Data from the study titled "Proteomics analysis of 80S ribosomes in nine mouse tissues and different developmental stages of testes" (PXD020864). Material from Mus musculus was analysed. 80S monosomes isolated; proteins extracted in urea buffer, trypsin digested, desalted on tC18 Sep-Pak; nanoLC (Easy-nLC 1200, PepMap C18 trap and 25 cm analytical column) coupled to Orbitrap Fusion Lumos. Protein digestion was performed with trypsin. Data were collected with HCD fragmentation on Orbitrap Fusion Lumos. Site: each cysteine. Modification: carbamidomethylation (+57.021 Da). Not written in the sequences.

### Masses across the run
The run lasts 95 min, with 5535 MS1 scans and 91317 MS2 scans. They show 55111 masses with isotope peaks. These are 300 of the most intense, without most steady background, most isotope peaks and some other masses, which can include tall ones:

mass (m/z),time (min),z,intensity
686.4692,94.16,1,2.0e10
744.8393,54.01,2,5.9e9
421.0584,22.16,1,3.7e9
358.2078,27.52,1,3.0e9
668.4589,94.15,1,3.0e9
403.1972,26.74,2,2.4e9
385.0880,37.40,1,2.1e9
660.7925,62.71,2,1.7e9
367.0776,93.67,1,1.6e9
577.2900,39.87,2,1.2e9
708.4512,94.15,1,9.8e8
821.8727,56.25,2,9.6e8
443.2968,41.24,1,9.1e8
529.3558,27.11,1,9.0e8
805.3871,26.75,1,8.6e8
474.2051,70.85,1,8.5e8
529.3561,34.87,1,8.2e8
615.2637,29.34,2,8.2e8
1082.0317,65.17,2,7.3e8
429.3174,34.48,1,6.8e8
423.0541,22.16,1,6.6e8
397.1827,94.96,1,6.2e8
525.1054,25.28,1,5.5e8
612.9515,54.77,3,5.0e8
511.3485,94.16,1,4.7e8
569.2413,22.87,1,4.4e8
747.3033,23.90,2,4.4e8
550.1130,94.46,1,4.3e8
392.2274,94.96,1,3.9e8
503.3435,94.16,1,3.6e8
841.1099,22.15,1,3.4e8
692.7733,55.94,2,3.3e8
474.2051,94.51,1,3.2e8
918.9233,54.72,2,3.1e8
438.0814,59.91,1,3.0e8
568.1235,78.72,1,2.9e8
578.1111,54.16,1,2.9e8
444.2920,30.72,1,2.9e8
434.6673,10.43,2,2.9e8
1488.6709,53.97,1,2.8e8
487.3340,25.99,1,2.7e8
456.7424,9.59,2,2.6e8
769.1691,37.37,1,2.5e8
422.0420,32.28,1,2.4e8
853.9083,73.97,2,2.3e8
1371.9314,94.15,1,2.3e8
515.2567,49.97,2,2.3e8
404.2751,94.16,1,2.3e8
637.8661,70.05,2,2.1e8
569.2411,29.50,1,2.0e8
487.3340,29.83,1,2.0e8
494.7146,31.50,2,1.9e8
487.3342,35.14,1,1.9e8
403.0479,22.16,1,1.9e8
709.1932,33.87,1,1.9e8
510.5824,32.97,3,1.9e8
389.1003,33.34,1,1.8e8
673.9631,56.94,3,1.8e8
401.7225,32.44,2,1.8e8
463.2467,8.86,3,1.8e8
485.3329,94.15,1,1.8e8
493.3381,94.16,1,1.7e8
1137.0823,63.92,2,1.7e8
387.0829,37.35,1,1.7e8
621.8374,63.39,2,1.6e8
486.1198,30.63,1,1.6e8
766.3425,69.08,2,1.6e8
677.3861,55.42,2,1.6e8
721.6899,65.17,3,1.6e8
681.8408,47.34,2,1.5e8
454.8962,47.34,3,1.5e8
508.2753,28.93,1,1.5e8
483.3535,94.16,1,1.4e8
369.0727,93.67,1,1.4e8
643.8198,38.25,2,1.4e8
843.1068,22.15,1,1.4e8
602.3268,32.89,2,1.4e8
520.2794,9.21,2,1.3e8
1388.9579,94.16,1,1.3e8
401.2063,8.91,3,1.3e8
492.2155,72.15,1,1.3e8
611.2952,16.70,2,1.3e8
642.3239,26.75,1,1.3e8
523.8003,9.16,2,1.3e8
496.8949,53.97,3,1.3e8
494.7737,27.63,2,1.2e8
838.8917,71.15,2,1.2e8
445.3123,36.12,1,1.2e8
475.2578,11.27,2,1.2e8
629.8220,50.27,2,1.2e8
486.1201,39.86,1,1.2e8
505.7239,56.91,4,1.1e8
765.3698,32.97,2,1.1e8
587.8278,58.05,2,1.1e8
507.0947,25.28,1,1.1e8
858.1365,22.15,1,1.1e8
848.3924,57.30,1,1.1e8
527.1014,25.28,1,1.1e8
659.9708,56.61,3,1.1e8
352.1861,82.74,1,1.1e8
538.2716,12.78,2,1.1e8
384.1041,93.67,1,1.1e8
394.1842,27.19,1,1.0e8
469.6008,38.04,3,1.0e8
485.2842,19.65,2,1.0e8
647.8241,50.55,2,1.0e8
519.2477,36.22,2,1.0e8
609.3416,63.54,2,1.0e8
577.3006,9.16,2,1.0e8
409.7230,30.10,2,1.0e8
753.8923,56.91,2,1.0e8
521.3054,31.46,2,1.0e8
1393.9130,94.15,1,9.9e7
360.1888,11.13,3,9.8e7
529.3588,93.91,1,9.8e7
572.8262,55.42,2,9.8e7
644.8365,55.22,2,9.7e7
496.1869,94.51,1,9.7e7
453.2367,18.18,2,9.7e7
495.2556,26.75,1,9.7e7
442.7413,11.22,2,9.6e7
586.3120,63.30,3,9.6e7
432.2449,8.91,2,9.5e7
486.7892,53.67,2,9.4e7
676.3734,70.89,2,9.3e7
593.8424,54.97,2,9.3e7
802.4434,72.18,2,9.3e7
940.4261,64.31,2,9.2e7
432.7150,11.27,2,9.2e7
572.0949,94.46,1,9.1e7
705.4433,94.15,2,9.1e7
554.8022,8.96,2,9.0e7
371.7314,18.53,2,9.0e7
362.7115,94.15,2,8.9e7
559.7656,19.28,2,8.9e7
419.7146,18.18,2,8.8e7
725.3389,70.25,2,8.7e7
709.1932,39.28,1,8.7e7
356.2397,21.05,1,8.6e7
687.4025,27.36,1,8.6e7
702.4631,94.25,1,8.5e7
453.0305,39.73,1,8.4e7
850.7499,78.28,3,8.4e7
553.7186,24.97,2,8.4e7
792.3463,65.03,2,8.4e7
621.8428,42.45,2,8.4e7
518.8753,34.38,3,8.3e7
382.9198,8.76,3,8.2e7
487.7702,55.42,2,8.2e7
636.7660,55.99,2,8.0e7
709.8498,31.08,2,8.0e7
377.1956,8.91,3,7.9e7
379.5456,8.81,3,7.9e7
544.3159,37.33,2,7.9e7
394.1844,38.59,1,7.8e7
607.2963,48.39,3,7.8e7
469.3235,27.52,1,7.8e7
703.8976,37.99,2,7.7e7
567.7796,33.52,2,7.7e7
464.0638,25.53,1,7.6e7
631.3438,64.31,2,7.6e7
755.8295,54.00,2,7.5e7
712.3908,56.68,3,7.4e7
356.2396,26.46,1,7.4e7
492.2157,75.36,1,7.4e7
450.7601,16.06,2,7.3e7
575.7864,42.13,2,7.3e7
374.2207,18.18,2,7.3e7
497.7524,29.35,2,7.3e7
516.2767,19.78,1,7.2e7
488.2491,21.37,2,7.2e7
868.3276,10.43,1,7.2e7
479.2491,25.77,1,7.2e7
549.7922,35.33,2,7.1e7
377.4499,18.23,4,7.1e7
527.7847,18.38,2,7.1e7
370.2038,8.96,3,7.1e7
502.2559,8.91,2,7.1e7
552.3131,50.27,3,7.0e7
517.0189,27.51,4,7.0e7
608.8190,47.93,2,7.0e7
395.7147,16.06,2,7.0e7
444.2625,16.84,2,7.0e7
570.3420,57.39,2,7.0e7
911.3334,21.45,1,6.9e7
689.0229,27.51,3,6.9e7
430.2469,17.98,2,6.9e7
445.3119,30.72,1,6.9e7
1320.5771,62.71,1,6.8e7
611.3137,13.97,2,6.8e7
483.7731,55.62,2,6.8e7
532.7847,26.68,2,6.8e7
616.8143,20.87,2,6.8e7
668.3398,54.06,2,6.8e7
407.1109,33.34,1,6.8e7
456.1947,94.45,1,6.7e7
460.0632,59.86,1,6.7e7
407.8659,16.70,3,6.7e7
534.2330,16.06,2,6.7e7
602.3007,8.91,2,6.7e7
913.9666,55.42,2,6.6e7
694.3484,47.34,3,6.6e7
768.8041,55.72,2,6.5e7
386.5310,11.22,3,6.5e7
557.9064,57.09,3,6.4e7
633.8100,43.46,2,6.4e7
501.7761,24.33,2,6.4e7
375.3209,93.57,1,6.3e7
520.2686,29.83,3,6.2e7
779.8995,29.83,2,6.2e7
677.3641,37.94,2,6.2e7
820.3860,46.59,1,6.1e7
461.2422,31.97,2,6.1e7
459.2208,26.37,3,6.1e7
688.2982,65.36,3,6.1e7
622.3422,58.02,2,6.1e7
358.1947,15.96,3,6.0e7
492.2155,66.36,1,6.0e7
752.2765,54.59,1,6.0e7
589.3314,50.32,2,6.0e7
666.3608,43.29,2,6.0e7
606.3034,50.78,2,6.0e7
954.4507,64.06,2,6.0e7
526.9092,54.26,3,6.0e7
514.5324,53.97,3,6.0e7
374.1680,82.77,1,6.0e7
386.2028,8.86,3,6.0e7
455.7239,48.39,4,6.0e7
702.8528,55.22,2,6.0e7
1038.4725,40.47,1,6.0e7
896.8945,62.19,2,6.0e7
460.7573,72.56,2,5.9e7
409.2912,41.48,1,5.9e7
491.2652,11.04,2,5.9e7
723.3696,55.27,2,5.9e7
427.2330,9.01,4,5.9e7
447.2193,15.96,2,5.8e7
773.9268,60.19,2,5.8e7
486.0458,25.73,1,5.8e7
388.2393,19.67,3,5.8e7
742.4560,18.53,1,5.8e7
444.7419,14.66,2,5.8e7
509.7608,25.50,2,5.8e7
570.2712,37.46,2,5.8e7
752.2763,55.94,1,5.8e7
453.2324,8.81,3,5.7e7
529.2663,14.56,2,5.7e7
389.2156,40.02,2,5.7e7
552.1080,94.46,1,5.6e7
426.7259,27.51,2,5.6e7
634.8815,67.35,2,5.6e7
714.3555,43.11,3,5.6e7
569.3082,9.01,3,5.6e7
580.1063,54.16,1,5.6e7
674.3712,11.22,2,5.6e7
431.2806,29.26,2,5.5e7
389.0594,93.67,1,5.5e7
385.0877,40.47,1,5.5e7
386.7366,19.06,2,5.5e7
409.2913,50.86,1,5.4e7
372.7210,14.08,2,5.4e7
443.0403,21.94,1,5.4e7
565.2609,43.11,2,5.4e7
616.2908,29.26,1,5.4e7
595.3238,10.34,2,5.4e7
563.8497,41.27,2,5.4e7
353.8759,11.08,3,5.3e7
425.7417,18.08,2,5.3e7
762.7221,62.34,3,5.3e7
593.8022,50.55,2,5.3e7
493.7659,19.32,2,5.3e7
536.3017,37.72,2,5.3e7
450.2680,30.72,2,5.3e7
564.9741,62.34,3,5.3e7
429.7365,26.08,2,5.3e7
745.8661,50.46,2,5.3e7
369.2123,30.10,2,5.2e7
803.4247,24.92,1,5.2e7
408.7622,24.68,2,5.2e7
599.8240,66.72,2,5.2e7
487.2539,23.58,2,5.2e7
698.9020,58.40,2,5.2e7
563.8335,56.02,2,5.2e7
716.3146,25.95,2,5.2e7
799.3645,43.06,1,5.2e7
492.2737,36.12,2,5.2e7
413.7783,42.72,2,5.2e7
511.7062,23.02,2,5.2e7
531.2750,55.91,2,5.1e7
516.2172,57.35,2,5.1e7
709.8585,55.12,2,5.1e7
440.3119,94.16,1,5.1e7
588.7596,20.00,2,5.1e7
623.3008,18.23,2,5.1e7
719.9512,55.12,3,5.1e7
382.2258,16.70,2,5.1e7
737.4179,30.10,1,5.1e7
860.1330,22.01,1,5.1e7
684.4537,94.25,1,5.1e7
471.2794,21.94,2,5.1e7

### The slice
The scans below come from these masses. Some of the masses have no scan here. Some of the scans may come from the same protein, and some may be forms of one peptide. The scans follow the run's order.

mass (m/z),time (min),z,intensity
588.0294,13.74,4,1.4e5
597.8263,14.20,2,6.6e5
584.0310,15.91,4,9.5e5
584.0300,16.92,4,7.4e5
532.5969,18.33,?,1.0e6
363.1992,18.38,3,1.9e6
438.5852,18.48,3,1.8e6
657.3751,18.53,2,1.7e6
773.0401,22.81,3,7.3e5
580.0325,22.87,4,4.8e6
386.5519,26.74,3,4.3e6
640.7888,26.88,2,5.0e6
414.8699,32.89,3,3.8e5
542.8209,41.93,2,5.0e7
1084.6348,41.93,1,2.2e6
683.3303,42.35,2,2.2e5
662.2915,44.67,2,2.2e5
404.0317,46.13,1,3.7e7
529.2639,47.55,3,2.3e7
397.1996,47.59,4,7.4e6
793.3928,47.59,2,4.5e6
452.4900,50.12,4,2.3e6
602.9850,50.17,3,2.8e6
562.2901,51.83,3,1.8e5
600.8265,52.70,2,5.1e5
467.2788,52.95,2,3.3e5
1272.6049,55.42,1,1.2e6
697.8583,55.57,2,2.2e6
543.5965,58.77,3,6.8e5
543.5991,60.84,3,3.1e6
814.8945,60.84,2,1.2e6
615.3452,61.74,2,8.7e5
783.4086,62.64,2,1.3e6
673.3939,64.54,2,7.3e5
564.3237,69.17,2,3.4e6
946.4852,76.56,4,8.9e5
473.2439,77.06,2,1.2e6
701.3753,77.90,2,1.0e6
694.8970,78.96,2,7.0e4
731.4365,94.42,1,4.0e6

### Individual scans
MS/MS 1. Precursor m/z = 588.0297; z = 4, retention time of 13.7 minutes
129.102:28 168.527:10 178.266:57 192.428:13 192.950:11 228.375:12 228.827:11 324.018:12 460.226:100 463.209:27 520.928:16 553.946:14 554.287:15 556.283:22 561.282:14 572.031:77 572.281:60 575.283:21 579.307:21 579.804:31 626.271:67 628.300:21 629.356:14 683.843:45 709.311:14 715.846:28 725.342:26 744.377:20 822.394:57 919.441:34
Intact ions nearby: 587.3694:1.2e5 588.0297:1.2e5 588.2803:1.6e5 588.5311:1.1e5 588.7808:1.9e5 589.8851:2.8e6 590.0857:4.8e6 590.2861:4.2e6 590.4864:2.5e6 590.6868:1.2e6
Peptide call: RPM(ox)GQM(ox)RPDNSKPPVYGACR [very likely, 90%]
Source protein: Fumarylacetoacetase (Fah, P35505)
Assignments:
463.209  y4+
626.271  y5+
725.342  y6+
822.394  y7+
919.441  y8+
460.226  y8++
575.283  b15+++
572.031  precursor-CH4SO++++
572.281  precursor-CH4SO++++ isotope

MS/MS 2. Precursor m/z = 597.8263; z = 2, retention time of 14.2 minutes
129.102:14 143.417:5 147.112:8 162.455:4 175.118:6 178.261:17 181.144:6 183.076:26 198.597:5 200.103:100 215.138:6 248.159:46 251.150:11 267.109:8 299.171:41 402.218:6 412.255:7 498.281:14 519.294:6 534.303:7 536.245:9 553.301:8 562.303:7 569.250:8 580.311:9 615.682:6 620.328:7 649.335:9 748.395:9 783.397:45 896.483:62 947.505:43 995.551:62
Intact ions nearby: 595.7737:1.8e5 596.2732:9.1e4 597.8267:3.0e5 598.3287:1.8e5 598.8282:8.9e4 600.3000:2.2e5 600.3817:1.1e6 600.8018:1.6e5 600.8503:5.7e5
Peptide call: AQVIYTRN(deam)TK [near certain, 99%]
Source protein: Small ribosomal subunit protein eS25 (Rps25, P62852)
Assignments:
147.112  y1+
248.159  y2+
519.294  y4+
620.328  y5+
783.397  y6+
896.483  y7+
995.551  y8+
498.281  y8++
562.303  y9++
200.103  b2+
299.171  b3+
412.255  b4+
947.505  b8+
129.102  y1-H2O+
553.301  y9-H2O++
183.076  b2-NH3+
534.303  internal IYTR
536.245  internal YTRN(deam)

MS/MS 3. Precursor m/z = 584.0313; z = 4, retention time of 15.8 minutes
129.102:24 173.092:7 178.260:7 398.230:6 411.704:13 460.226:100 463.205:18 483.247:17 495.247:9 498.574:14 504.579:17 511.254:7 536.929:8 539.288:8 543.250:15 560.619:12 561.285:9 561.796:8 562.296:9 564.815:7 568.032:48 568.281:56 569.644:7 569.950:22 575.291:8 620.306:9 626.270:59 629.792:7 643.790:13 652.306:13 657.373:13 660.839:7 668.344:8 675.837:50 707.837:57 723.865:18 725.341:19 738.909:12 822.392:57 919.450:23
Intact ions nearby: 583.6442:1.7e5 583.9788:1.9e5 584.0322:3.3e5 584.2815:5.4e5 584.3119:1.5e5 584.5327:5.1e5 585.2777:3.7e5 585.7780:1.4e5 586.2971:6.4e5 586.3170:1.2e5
Peptide call: RPMGQM(ox)RPDNSKPPVYGACR [toss-up, 50%]; alternatively RPM(ox)GQMRPDNSKPPVYGACR [toss-up, 40%]
Source protein: Fumarylacetoacetase (Fah, P35505)
Assignments (best match):
463.205  y4+
626.270  y5+
725.341  y6+
822.392  y7+
411.704  y7++
919.450  y8+
460.226  y8++
543.250  b9++
643.790  b11++
707.837  b12++
504.579  b13+++
536.929  b14+++
569.950  b15+++
568.032  precursor-CH4SO++++
568.281  precursor-CH4SO++++ isotope

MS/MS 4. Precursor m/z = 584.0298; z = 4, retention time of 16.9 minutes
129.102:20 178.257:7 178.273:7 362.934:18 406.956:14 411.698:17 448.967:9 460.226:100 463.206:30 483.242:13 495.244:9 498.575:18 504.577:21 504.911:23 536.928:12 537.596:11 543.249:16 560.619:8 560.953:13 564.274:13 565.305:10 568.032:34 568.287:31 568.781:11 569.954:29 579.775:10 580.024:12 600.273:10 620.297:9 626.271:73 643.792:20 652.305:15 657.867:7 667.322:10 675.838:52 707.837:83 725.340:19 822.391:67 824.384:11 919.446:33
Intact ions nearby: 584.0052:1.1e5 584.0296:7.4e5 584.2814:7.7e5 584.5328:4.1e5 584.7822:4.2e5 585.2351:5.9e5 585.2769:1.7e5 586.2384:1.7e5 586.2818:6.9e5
Peptide call: RPMGQM(ox)RPDNSKPPVYGACR [toss-up, 50%]; alternatively RPM(ox)GQMRPDNSKPPVYGACR [toss-up, 40%]
Source protein: Fumarylacetoacetase (Fah, P35505)
Assignments (best match):
463.206  y4+
626.271  y5+
725.340  y6+
822.391  y7+
411.698  y7++
919.446  y8+
460.226  y8++
543.249  b9++
600.273  b10++
643.792  b11++
707.837  b12++
504.577  b13+++
536.928  b14+++
569.954  b15+++
568.032  precursor-CH4SO++++
579.775  precursor-NH3++++
504.911  b13+++ isotope
568.287  precursor-CH4SO++++ isotope
580.024  precursor-NH3++++ isotope

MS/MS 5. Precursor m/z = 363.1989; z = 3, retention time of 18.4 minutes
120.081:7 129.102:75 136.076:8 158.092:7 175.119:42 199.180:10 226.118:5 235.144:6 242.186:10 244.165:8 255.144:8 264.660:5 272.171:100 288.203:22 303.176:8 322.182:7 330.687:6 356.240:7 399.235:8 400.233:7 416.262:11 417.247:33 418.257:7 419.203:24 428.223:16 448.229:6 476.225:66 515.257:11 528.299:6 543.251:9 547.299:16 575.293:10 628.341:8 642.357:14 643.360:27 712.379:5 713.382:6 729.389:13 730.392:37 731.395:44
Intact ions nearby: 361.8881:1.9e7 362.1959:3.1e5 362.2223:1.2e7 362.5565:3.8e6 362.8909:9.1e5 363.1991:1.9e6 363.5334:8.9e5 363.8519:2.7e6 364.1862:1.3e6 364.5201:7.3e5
Peptide call: (carb)-LRDDKELR [likely, 80%]
Source protein: Fumarylacetoacetase (Fah, P35505), if the peptide is right
Assignments:
175.119  y1+
288.203  y2+
417.247  y3+
330.687  y5++
428.223  b3+
543.251  b4+
158.092  y1-NH3+
399.235  y3-H2O+
264.660  y4-NH3++
642.357  y5-H2O+
129.102  a1+
400.233  a3+
515.257  a4+

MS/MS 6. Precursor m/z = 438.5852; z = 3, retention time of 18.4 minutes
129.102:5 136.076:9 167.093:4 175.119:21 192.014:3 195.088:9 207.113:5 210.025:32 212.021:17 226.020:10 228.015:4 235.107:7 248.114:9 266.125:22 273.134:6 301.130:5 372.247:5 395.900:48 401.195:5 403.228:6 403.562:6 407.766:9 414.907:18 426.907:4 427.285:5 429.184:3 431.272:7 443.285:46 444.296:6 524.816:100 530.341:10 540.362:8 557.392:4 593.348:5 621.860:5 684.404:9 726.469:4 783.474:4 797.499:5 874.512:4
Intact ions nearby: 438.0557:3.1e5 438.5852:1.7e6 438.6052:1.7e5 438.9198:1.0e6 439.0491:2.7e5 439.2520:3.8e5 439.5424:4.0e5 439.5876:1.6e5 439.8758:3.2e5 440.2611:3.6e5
Peptide call: AGHYAASVIIRR [near certain, 99%]
Source protein: Adenosine kinase (Adk, P55264)
Assignments:
175.119  y1+
557.392  y4+
372.247  y6++
407.766  y7++
443.285  y8++
524.816  y9++
593.348  y10++
395.900  y10+++
621.860  y11++
414.907  y11+++
266.125  b3+
429.184  b4+
540.362  y4-NH3+
726.469  y6-NH3+
797.499  y7-NH3+
248.114  b3-H2O+
401.195  a4+
167.093  internal GH-CO
195.088  internal GH
207.113  internal YA-CO
235.107  internal YA
273.134  internal HY-CO
301.130  internal HY
136.076  imm. Y
Likely also present: IRELTAVVQKR, charge 3, m/z 438.27; its peaks: y3+ 431.272, y4+ 530.341, b6+ 684.404, b7+ 783.474

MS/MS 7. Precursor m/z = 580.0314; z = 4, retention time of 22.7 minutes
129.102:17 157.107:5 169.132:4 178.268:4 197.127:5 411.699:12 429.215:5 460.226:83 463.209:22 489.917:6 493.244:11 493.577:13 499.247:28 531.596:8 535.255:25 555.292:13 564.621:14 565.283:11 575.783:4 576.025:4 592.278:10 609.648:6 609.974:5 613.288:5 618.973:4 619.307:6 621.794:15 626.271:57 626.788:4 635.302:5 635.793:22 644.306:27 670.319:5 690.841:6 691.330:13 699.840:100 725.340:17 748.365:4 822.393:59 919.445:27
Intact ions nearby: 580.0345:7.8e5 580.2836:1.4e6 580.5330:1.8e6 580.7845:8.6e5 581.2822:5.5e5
Compared with scan 1, this peptide measures about 31.99 Da lighter. Recurring here: scan 1's y4+, y5+, y6+, y7+, y8+ and y8++. Moved by the same mass, divided by the ion's charge: that scan's b15+++ to 564.621.
Peptide call: RPMGQMRPDNSKPPVYGACR [very likely, 90%]
Source protein: Fumarylacetoacetase (Fah, P35505)
Assignments:
463.209  y4+
626.271  y5+
725.340  y6+
822.393  y7+
411.699  y7++
919.445  y8+
460.226  y8++
429.215  b7++
535.255  b9++
592.278  b10++
635.793  b11++
699.840  b12++
748.365  b13++
499.247  b13+++
531.596  b14+++
564.621  b15+++
618.973  b16+++
157.107  y1-H2O+
626.788  b11-H2O++
690.841  b12-H2O++
691.330  b12-NH3++
575.783  precursor-NH3++++
169.132  internal PV-CO
197.127  internal PV
619.307  b16+++ isotope

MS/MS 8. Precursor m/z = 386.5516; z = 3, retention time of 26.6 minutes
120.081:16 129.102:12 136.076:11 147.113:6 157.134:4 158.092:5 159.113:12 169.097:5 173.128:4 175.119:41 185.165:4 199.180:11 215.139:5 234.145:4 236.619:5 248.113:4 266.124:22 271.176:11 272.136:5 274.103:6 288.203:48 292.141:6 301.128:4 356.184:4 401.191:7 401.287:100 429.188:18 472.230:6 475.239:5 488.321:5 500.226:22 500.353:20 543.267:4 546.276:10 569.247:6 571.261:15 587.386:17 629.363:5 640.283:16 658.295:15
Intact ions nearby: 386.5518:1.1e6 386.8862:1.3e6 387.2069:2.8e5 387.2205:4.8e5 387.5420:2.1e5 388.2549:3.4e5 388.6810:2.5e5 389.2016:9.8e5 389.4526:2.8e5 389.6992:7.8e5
Relative to scan 6, the neutral mass is about 156.10 Da lighter. The peaks in common include that scan's b3+, b4+ and y1+. Moved by the same mass: scan 6's y4+ to 401.287 (y3+ here).
Peptide call: AGHYAASVIIR [near certain, 99%]
Source protein: Adenosine kinase (Adk, P55264)
Assignments:
175.119  y1+
288.203  y2+
401.287  y3+
500.353  y4+
587.386  y5+
266.124  b3+
429.188  b4+
500.226  b5+
571.261  b6+
658.295  b7+
158.092  y1-NH3+
271.176  y2-NH3+
248.113  b3-H2O+
640.283  b7-H2O+
401.191  a4+
472.230  a5+
543.267  a6+
301.128  internal HY
136.076  imm. Y

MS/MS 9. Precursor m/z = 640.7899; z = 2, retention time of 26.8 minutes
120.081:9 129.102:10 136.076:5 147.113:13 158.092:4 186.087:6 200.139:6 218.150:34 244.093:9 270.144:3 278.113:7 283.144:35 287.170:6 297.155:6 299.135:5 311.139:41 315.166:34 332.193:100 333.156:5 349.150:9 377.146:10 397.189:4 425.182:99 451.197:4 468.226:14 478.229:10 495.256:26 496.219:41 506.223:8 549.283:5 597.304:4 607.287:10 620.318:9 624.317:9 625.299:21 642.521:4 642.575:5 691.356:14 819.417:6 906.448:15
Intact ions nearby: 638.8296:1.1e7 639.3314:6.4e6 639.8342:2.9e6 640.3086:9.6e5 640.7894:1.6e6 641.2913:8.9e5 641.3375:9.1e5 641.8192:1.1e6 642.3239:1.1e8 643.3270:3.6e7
Peptide call: GEGMSQAATICR [very likely, 90%]
Source protein: Fumarylacetoacetase (Fah, P35505)
Assignments:
549.283  y4+
620.318  y5+
691.356  y6+
819.417  y7+
906.448  y8+
244.093  b3+
158.092  y1-NH3+

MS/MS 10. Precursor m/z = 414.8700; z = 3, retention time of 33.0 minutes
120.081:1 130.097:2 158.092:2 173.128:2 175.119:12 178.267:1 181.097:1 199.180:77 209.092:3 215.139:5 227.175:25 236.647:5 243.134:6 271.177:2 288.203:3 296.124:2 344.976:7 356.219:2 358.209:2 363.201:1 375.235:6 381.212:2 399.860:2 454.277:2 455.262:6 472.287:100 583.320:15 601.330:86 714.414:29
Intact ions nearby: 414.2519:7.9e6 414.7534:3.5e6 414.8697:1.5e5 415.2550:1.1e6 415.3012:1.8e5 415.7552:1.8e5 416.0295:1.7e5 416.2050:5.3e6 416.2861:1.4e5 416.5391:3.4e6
Peptide call: EEAPGAESPSLR [likely, 65%]; alternatively EEAPGASEPSLR [long shot, 25%]
Source protein: Transmembrane and ubiquitin-like domain-containing protein 1 (Tmub1, Q9JMG3), if the peptide is right
Assignments (best match):
175.119  y1+
288.203  y2+
375.235  y3+
472.287  y4+
236.647  y4++
158.092  y1-NH3+
271.177  y2-NH3+
358.209  y3-NH3+
454.277  y4-H2O+
455.262  y4-NH3+

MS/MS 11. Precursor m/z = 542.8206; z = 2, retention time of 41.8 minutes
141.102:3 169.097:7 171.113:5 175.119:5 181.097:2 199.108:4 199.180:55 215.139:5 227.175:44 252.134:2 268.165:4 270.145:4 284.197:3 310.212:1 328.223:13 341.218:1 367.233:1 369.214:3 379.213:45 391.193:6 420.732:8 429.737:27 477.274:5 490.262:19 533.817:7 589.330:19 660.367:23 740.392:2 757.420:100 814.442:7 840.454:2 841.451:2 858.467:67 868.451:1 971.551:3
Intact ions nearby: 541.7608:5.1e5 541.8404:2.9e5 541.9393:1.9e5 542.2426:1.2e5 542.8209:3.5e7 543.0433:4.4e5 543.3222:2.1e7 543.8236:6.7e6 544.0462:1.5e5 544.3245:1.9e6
Peptide call: LITPAVVSER [near certain, 99%]
Source protein: Small ribosomal subunit protein eS25 (Rps25, P62852)
Assignments:
175.119  y1+
391.193  y3+
490.262  y4+
589.330  y5+
660.367  y6+
757.420  y7+
379.213  y7++
858.467  y8+
429.737  y8++
971.551  y9+
227.175  b2+
328.223  b3+
740.392  y7-NH3+
840.454  y8-H2O+
420.732  y8-H2O++
477.274  y9-H2O++
310.212  b3-H2O+
199.180  a2+
533.817  precursor-H2O++
141.102  internal PA-CO
169.097  internal PA
171.113  internal AV
181.097  internal TP-H2O
199.108  internal TP
215.139  internal IT
252.134  internal TPA-H2O
268.165  internal PAV
270.145  internal TPA
367.233  internal PAVV
369.214  internal TPAV
841.451  y8-H2O+ isotope

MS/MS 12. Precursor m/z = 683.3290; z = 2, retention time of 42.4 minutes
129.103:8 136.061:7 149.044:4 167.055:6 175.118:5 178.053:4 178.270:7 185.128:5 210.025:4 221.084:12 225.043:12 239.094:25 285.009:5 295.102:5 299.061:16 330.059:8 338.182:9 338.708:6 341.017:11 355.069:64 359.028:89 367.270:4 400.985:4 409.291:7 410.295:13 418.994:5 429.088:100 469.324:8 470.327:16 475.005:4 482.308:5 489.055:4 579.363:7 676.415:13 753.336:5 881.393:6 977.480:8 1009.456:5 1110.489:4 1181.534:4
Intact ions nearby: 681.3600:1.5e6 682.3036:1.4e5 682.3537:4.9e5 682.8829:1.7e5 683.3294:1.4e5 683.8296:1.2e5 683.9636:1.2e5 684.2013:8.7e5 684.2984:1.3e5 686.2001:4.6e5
Peptide call: LAATQQNWDYR [very likely, 90%]
Source protein: DDB1- and CUL4-associated factor 11 (Dcaf11, Q91VU6)
Assignments:
175.118  y1+
338.182  y2+
753.336  y5+
881.393  y6+
1009.456  y7+
1110.489  y8+
1181.534  y9+
185.128  b2+

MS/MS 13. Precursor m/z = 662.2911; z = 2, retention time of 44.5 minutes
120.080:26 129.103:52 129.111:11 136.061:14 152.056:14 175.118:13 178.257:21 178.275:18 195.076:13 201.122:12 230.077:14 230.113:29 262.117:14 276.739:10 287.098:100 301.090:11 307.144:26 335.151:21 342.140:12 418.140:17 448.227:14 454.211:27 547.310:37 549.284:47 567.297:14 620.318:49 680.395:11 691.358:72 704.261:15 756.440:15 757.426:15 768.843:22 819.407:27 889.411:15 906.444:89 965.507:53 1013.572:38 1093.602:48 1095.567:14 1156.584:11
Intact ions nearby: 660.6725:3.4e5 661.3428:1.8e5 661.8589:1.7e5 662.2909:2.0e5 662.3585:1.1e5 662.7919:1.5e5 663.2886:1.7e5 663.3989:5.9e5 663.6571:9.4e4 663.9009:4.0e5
Compared with scan 9, this peptide measures about 43.00 Da heavier. The peaks in common include scan 9's y4+, y5+, y6+, y7+ and y8+. Moved by the same mass: that scan's b3+ to 287.098.
Peptide call: (carb)-GEGMSQAATICR [very likely, 90%]
Source protein: Fumarylacetoacetase (Fah, P35505)
Assignments:
175.118  y1+
335.151  y2+
448.227  y3+
549.284  y4+
620.318  y5+
691.358  y6+
819.407  y7+
906.444  y8+
230.077  b2+
287.098  b3+
418.140  b4+
704.261  b7+
889.411  y8-NH3+

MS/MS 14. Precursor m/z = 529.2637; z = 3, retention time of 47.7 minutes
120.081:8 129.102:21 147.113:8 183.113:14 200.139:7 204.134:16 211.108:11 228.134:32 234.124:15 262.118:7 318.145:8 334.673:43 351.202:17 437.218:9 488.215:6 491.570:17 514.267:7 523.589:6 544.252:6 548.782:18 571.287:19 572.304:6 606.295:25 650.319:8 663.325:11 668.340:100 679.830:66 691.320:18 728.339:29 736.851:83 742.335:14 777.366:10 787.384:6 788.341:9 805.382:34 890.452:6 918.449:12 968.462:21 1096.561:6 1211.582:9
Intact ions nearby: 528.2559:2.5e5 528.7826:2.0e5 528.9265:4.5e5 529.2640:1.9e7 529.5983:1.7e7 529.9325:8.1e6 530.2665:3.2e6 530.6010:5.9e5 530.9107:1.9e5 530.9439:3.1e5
Peptide call: INFDKYHPGYFGK [near certain, 99%]
Source protein: Large ribosomal subunit protein uL15 (Rpl27a, P14115)
Assignments:
147.113  y1+
204.134  y2+
351.202  y3+
514.267  y4+
571.287  y5+
668.340  y6+
334.673  y6++
968.462  y8+
1096.561  y9+
548.782  y9++
1211.582  y10+
606.295  y10++
679.830  y11++
736.851  y12++
491.570  y12+++
228.134  b2+
918.449  b7+
129.102  y1-H2O+
728.339  y12-NH3++
211.108  b2-NH3+
200.139  a2+
890.452  a7+
523.589  precursor-NH3+++
234.124  internal NF-CO
262.118  internal NF
318.145  internal PGY
544.252  internal DKYH
120.081  imm. F

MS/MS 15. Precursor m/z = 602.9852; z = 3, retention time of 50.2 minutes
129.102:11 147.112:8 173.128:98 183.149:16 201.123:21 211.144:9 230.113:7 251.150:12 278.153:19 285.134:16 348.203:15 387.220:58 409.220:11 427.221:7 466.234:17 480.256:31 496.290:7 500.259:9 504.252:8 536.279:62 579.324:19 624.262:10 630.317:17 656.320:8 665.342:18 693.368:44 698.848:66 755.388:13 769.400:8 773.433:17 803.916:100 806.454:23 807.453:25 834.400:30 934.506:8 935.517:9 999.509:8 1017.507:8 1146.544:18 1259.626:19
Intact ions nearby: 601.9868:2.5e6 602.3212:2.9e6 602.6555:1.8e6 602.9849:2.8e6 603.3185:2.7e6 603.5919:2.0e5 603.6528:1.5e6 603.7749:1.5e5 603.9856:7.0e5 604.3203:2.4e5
Peptide call: TVPLHLEEDIRPEMK [near certain, 99%]
Source protein: Acyl-CoA desaturase 1 (Scd1, P13516)
Assignments:
147.112  y1+
278.153  y2+
504.252  y4+
773.433  y6+
387.220  y6++
1017.507  y8+
1146.544  y9+
1259.626  y10+
630.317  y10++
698.848  y11++
755.388  y12++
803.916  y13++
536.279  y13+++
201.123  b2+
129.102  y1-H2O+
173.128  a2+
183.149  internal PL-CO
211.144  internal PL
251.150  internal LH
348.203  internal PLH
496.290  internal IRPE
Likely also present: FHKDGALTQLNVAFSR, charge 3, m/z 601.99; its peaks: b2+ 285.134, y3+ 409.220, y4+ 480.256, y5+ 579.324, y6+ 693.368, b7+ 769.400, y7+ 806.454, y8+ 934.506

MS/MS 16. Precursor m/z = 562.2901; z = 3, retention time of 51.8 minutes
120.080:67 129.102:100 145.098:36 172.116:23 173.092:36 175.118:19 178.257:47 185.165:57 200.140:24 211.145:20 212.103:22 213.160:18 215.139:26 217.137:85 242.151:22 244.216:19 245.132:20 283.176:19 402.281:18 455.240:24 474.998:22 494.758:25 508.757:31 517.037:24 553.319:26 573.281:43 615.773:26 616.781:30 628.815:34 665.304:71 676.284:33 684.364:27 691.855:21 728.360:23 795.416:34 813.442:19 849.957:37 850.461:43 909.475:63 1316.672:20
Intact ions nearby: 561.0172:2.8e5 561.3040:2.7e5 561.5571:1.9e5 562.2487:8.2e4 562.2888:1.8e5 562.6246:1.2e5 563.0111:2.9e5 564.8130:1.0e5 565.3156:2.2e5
Peptide call: TALQQSFPQMLHQR [very likely, 90%]
Source protein: DDB1- and CUL4-associated factor 11 (Dcaf11, Q91VU6)
Assignments:
175.118  y1+
553.319  y4+
684.364  y5+
909.475  y7+
455.240  y7++
173.092  b2+
691.855  b12++
145.098  a2+
120.080  imm. F

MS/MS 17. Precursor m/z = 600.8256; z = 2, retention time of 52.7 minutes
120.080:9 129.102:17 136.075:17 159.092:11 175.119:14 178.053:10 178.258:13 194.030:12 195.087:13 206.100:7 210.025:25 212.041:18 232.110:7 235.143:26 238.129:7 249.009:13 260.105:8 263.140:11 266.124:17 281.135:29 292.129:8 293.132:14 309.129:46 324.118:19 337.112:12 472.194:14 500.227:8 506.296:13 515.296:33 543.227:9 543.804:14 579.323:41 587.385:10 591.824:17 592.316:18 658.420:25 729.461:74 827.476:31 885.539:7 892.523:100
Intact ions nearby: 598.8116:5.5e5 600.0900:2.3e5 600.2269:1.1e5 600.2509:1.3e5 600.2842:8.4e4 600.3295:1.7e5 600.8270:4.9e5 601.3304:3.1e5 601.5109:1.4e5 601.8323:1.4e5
Compared with scan 8, this peptide measures about 43.00 Da heavier. Shared peaks include scan 8's y1+ and y5+. Moved by the same mass: that scan's b3+ to 309.129, b4+ to 472.194, b5+ to 543.227.
Peptide call: (carb)-AGHYAASVIIR [very likely, 90%]
Source protein: Adenosine kinase (Adk, P55264)
Assignments:
175.119  y1+
587.385  y5+
658.420  y6+
729.461  y7+
892.523  y8+
515.296  y9++
543.804  y10++
309.129  b3+
472.194  b4+
543.227  b5+
281.135  a3+
591.824  precursor-H2O++
592.316  precursor-NH3++
195.087  internal GH
136.075  imm. Y

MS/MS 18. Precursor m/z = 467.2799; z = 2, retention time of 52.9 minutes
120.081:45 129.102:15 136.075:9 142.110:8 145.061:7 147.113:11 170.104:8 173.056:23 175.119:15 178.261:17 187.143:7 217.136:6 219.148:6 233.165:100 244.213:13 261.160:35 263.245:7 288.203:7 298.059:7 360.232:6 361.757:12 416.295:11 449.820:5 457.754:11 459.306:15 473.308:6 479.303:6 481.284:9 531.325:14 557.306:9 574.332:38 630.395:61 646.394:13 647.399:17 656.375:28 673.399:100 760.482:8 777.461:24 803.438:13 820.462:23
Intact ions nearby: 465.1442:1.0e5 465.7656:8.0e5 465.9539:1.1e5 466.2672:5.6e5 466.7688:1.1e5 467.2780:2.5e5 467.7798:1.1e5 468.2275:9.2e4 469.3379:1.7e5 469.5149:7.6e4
Peptide call: LFVDK(carb)IR [very likely, 90%]
Source protein: ATP synthase peripheral stalk subunit F6, mitochondrial (Atp5pf, P97450)
Assignments:
175.119  y1+
288.203  y2+
459.306  y3+
574.332  y4+
673.399  y5+
820.462  y6+
261.160  b2+
360.232  b3+
557.306  y4-NH3+
656.375  y5-NH3+
803.438  y6-NH3+
233.165  a2+
120.081  imm. F

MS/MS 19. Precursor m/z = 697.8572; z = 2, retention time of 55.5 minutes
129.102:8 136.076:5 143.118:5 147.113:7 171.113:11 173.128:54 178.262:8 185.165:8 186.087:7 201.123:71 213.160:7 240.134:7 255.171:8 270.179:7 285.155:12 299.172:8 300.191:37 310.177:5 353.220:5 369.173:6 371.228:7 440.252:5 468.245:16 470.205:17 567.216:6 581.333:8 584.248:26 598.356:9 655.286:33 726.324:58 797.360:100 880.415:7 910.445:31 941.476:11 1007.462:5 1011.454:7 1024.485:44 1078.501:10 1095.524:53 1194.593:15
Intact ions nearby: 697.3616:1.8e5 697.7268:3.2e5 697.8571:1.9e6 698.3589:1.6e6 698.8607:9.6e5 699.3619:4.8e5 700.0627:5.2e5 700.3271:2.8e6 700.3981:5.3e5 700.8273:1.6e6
Peptide call: SLVANLAAANCYK [near certain, 99%]
Source protein: Adenosine kinase (Adk, P55264)
Assignments:
147.113  y1+
310.177  y2+
470.205  y3+
584.248  y4+
655.286  y5+
726.324  y6+
797.360  y7+
910.445  y8+
1024.485  y9+
1095.524  y10+
1194.593  y11+
201.123  b2+
300.191  b3+
371.228  b4+
598.356  b6+
129.102  y1-H2O+
1007.462  y9-NH3+
1078.501  y10-NH3+
353.220  b4-H2O+
468.245  b5-NH3+
581.333  b6-NH3+
173.128  a2+
143.118  internal VA-CO
171.113  internal VA
185.165  internal LV-CO
186.087  internal AN
213.160  internal LV
285.155  internal VAN
299.172  internal ANL
136.076  imm. Y

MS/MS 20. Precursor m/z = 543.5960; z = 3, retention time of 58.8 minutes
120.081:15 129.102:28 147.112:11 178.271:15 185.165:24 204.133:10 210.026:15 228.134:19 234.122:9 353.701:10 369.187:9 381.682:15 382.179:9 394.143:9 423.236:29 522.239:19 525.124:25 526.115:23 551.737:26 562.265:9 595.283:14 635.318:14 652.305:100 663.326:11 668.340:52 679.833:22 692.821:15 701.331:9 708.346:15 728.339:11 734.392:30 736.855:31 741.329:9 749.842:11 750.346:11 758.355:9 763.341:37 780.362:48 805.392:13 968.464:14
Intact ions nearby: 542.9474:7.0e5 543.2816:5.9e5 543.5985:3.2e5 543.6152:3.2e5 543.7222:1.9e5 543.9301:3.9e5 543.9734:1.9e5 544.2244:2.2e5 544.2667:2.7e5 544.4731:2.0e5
Relative to scan 14, this peptide measures about 43.00 Da heavier. Shared peaks include scan 14's b2+, y1+, y2+, y6+ and y8+. Moved by the same mass, divided by the ion's charge: scan 14's y11++ to 701.331, y12++ to 758.355.
Peptide call: INFDK(carb)YHPGYFGK [very likely, 85%]
Source protein: Large ribosomal subunit protein uL15 (Rpl27a, P14115)
Assignments:
147.112  y1+
204.133  y2+
668.340  y6+
805.392  y7+
968.464  y8+
701.331  y11++
758.355  y12++
228.134  b2+
129.102  y1-H2O+
692.821  y11-NH3++
749.842  y12-NH3++
120.081  imm. F
750.346  y12-NH3++ isotope

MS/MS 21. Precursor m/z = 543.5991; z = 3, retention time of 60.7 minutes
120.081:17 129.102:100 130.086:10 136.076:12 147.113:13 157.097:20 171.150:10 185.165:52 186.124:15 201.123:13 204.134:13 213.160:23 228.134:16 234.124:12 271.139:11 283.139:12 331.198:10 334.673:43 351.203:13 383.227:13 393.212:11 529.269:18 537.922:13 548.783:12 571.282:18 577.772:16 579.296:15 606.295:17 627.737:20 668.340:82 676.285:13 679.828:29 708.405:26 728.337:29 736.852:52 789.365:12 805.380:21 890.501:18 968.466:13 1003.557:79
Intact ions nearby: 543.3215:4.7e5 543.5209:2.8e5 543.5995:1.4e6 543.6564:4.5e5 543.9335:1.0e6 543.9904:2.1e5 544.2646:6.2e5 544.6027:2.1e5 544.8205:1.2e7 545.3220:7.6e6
Same precursor as scan 20, but 2 min later. A modification may sit on another residue here, which would move the fragments between the two sites. Recurring here: scan 20's y1+, y2+, y6+ and y8+.
Peptide call: (carb)-INFDKYHPGYFGK [very likely, 90%]
Source protein: Large ribosomal subunit protein uL15 (Rpl27a, P14115)
Assignments:
147.113  y1+
204.134  y2+
351.203  y3+
571.282  y5+
668.340  y6+
334.673  y6++
968.466  y8+
548.783  y9++
606.295  y10++
679.828  y11++
736.852  y12++
157.097  b1+
271.139  b2+
130.086  y1-NH3+
186.124  y2-H2O+
728.337  y12-NH3++
129.102  a1+
537.922  precursor-NH3+++
120.081  imm. F
136.076  imm. Y

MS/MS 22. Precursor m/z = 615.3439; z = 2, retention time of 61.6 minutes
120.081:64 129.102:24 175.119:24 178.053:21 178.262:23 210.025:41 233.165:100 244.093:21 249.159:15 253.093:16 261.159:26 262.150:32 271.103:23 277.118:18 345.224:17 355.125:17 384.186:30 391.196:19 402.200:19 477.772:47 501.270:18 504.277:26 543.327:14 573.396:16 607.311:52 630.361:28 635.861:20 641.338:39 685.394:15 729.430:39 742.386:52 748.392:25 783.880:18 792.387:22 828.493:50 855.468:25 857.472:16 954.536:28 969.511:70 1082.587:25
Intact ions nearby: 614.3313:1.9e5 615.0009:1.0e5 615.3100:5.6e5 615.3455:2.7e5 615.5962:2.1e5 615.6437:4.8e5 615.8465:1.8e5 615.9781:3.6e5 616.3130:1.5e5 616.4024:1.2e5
Peptide call: (carb)-ASSIVVSGTPIR [long shot, 35%]
Source protein: Fumarylacetoacetase (Fah, P35505), if the peptide is right
Assignments:
175.119  y1+
543.327  y5+
630.361  y6+
729.430  y7+
828.493  y8+
402.200  b4+
501.270  b5+
271.103  b3-H2O+
384.186  b4-H2O+

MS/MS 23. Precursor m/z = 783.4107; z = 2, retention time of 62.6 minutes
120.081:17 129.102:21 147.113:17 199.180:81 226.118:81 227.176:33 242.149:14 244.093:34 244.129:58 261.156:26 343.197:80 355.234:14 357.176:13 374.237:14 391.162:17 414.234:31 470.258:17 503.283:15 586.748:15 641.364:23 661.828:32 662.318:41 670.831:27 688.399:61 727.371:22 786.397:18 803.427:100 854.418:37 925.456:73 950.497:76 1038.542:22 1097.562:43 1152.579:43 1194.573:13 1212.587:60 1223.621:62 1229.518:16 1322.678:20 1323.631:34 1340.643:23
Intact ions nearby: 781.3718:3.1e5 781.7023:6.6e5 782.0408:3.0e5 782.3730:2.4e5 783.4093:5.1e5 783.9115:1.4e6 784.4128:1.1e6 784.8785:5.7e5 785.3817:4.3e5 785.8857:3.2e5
Peptide call: (carb)-SLVANLAAANCYKK [very likely, 85%]
Source protein: Adenosine kinase (Adk, P55264)
Assignments:
147.113  y1+
854.418  y7+
925.456  y8+
1038.542  y9+
1152.579  y10+
1223.621  y11+
1322.678  y12+
244.129  b2+
343.197  b3+
414.234  b4+
641.364  b6+
129.102  y1-H2O+
226.118  b2-H2O+
950.497  b10-H2O+

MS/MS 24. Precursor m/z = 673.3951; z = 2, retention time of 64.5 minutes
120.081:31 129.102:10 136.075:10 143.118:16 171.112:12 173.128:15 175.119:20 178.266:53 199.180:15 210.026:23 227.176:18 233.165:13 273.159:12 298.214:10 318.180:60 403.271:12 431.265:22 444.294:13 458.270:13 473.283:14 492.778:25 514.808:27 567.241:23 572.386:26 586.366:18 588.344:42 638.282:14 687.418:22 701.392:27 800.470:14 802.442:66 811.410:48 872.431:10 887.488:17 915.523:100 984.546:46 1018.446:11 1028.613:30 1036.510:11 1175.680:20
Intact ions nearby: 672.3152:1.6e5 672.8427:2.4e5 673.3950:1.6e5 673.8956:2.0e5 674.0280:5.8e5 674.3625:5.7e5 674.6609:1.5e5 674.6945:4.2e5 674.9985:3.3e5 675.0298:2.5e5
Peptide call: GLFIIDDKGVLR [near certain, 99%]
Source protein: Peroxiredoxin-4 (Prdx4, O08807)
Assignments:
175.119  y1+
444.294  y4+
572.386  y5+
687.418  y6+
802.442  y7+
915.523  y8+
458.270  y8++
1028.613  y9+
514.808  y9++
1175.680  y10+
588.344  y10++
171.112  b2+
318.180  b3+
431.265  b4+
143.118  a2+
403.271  a4+
199.180  internal II-CO
227.176  internal II
120.081  imm. F

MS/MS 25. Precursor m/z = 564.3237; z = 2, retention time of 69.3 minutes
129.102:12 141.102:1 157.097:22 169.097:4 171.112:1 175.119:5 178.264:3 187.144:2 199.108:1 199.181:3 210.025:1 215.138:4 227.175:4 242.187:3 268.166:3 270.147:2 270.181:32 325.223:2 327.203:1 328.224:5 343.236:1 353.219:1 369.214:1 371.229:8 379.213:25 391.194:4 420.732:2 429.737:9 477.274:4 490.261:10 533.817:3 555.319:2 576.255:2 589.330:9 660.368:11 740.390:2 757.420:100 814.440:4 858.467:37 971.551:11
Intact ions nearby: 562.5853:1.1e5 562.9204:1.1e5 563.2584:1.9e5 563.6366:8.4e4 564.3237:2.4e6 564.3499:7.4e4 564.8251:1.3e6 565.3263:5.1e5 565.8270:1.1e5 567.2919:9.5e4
Relative to scan 11, the neutral mass is about 43.01 Da heavier. Shared peaks include scan 11's y4+, y5+, y6+, y7+, y7++, y8+, y8++ and y9+. Moved by the same mass: that scan's b2+ to 270.181, b3+ to 371.229.
Peptide call: (carb)-LITPAVVSER [very likely, 85%]
Source protein: Small ribosomal subunit protein eS25 (Rps25, P62852)
Assignments:
175.119  y1+
391.194  y3+
490.261  y4+
589.330  y5+
660.368  y6+
757.420  y7+
379.213  y7++
858.467  y8+
429.737  y8++
971.551  y9+
157.097  b1+
270.181  b2+
371.229  b3+
740.390  y7-NH3+
420.732  y8-H2O++
477.274  y9-H2O++
353.219  b3-H2O+
129.102  a1+
242.187  a2+
343.236  a3+
555.319  precursor-H2O++
141.102  internal PA-CO
169.097  internal PA
171.112  internal AV
187.144  internal IT-CO
199.108  internal TP
215.138  internal IT
268.166  internal PAV
270.147  internal TPA
369.214  internal TPAV

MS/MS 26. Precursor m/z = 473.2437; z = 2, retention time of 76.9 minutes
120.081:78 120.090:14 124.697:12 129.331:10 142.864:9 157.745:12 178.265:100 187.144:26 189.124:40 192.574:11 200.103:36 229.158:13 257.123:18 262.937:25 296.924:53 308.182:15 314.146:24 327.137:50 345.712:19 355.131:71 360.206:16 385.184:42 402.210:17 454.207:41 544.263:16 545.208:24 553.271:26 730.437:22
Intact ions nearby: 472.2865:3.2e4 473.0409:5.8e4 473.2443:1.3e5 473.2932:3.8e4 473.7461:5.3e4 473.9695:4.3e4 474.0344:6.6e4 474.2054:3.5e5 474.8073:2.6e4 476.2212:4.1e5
Peptide call: (carb)-GVGGACVLVA [very likely, 90%]
Source protein: Large ribosomal subunit protein uL15 (Rpl27a, P14115)
Assignments:
189.124  y2+
200.103  b2+
257.123  b3+
314.146  b4+
385.184  b5+
545.208  b6+

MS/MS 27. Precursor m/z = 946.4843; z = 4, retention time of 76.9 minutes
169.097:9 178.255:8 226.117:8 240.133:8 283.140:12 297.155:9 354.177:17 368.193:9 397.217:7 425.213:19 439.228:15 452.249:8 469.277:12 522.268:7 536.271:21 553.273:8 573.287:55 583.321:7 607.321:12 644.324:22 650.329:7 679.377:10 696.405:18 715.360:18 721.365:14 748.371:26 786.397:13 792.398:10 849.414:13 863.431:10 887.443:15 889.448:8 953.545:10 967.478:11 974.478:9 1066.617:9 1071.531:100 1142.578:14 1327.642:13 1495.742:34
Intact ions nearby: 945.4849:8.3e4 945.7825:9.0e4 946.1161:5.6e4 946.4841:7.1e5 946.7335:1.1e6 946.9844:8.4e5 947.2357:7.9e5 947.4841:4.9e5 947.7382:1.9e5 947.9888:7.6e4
Peptide call: no peptide assigned

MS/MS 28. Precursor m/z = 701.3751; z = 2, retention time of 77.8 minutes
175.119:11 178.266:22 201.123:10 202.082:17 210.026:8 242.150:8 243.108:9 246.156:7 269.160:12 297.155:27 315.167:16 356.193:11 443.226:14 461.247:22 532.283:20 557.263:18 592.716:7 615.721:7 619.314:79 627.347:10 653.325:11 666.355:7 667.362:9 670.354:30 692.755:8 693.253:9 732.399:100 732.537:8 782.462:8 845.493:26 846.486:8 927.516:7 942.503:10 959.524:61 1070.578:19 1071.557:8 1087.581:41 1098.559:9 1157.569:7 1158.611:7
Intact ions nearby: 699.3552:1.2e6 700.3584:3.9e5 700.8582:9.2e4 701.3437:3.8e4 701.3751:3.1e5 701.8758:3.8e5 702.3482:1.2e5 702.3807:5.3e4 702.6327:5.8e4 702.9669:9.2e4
Peptide call: (carb)-ASLQNLLSASQAR [very likely, 85%]
Source protein: Fumarylacetoacetase (Fah, P35505)
Assignments:
175.119  y1+
246.156  y2+
461.247  y4+
532.283  y5+
619.314  y6+
732.399  y7+
845.493  y8+
959.524  y9+
1087.581  y10+
202.082  b2+
315.167  b3+
443.226  b4+
557.263  b5+
670.354  b6+
942.503  y9-NH3+
297.155  b3-H2O+
653.325  b6-NH3+
201.123  internal SL
242.150  internal LQ
243.108  internal QN
356.193  internal LQN

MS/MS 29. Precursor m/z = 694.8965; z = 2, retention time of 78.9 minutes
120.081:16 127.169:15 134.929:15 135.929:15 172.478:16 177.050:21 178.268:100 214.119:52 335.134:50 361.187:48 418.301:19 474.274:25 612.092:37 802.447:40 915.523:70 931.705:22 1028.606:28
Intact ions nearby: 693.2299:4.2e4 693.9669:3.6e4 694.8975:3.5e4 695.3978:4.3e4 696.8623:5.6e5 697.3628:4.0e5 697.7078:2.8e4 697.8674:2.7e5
Peptide call: (carb)-GLFIIDDKGVLR [long shot, 30%]
Source protein: Peroxiredoxin-4 (Prdx4, O08807), if the peptide is right
Assignments:
802.447  y7+
915.523  y8+
1028.606  y9+
214.119  b2+
361.187  b3+
474.274  b4+
120.081  imm. F

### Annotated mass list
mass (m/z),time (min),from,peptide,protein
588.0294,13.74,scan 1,RPM(ox)GQM(ox)RPDNSKPPVYGACR,Fah
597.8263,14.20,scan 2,AQVIYTRN(deam)TK,Rps25
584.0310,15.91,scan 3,RPMGQM(ox)RPDNSKPPVYGACR (site uncertain),Fah
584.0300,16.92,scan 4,RPMGQM(ox)RPDNSKPPVYGACR (site uncertain),Fah
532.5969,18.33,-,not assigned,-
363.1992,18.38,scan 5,(carb)-LRDDKELR (uncertain),"Fah, if the peptide is right"
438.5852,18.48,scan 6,AGHYAASVIIRR,Adk
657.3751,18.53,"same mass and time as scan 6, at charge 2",AGHYAASVIIRR,Adk
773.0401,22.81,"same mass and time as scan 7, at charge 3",RPMGQMRPDNSKPPVYGACR,Fah
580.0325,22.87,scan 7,RPMGQMRPDNSKPPVYGACR,Fah
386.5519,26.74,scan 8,AGHYAASVIIR,Adk
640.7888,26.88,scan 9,GEGMSQAATICR,Fah
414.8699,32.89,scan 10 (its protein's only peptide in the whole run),EEAPGAESPSLR (uncertain),"Tmub1, if the peptide is right (rests on one peptide)"
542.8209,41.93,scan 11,LITPAVVSER,Rps25
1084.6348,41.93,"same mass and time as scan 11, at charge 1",LITPAVVSER,Rps25
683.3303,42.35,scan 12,LAATQQNWDYR,Dcaf11
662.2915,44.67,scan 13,(carb)-GEGMSQAATICR,Fah
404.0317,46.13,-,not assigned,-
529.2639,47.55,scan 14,INFDKYHPGYFGK,Rpl27a
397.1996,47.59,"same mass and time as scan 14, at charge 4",INFDKYHPGYFGK,Rpl27a
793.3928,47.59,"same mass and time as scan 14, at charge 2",INFDKYHPGYFGK,Rpl27a
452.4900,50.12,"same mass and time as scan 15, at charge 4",TVPLHLEEDIRPEMK,Scd1
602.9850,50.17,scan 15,TVPLHLEEDIRPEMK,Scd1
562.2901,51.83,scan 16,TALQQSFPQMLHQR,Dcaf11
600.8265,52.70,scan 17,(carb)-AGHYAASVIIR,Adk
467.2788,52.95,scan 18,LFVDK(carb)IR,Atp5pf
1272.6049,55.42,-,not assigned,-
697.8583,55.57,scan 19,SLVANLAAANCYK,Adk
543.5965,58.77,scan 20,INFDK(carb)YHPGYFGK,Rpl27a
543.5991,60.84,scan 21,(carb)-INFDKYHPGYFGK,Rpl27a
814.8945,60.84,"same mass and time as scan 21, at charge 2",(carb)-INFDKYHPGYFGK,Rpl27a
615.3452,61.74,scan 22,(carb)-ASSIVVSGTPIR (only a guess),"Fah, if the peptide is right"
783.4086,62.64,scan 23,(carb)-SLVANLAAANCYKK,Adk
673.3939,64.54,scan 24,GLFIIDDKGVLR,Prdx4
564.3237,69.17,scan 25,(carb)-LITPAVVSER,Rps25
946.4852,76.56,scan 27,not assigned,-
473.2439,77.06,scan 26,(carb)-GVGGACVLVA,Rpl27a
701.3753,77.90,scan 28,(carb)-ASLQNLLSASQAR,Fah
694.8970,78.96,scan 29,(carb)-GLFIIDDKGVLR (only a guess),"Prdx4, if the peptide is right"
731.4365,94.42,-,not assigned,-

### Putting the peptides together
- Scans 1, 3, 4, 7, 9, 13 and 28: 3 peptides of Fumarylacetoacetase (Fah, P35505). These scans cover residues 83-95, 175-194 and 305-316 of its 419 residues. Scans 5 and 22 may belong here too.
- Scans 2, 11 and 25: 2 peptides of Small ribosomal subunit protein eS25 (Rps25, P62852). These scans cover residues 67-76 and 105-114 of its 125 residues.
- Scans 6, 8, 17, 19 and 23: 4 peptides of Adenosine kinase (Adk, P55264). These scans cover residues 149-162 and 338-349 of its 361 residues.
- Scans 12 and 16: 2 peptides of DDB1- and CUL4-associated factor 11 (Dcaf11, Q91VU6). These scans cover residues 125-138 and 398-408 of its 549 residues.
- Scans 14, 20, 21 and 26: 2 peptides of Large ribosomal subunit protein uL15 (Rpl27a, P14115). These scans cover residues 43-55 and 139-148 of its 148 residues.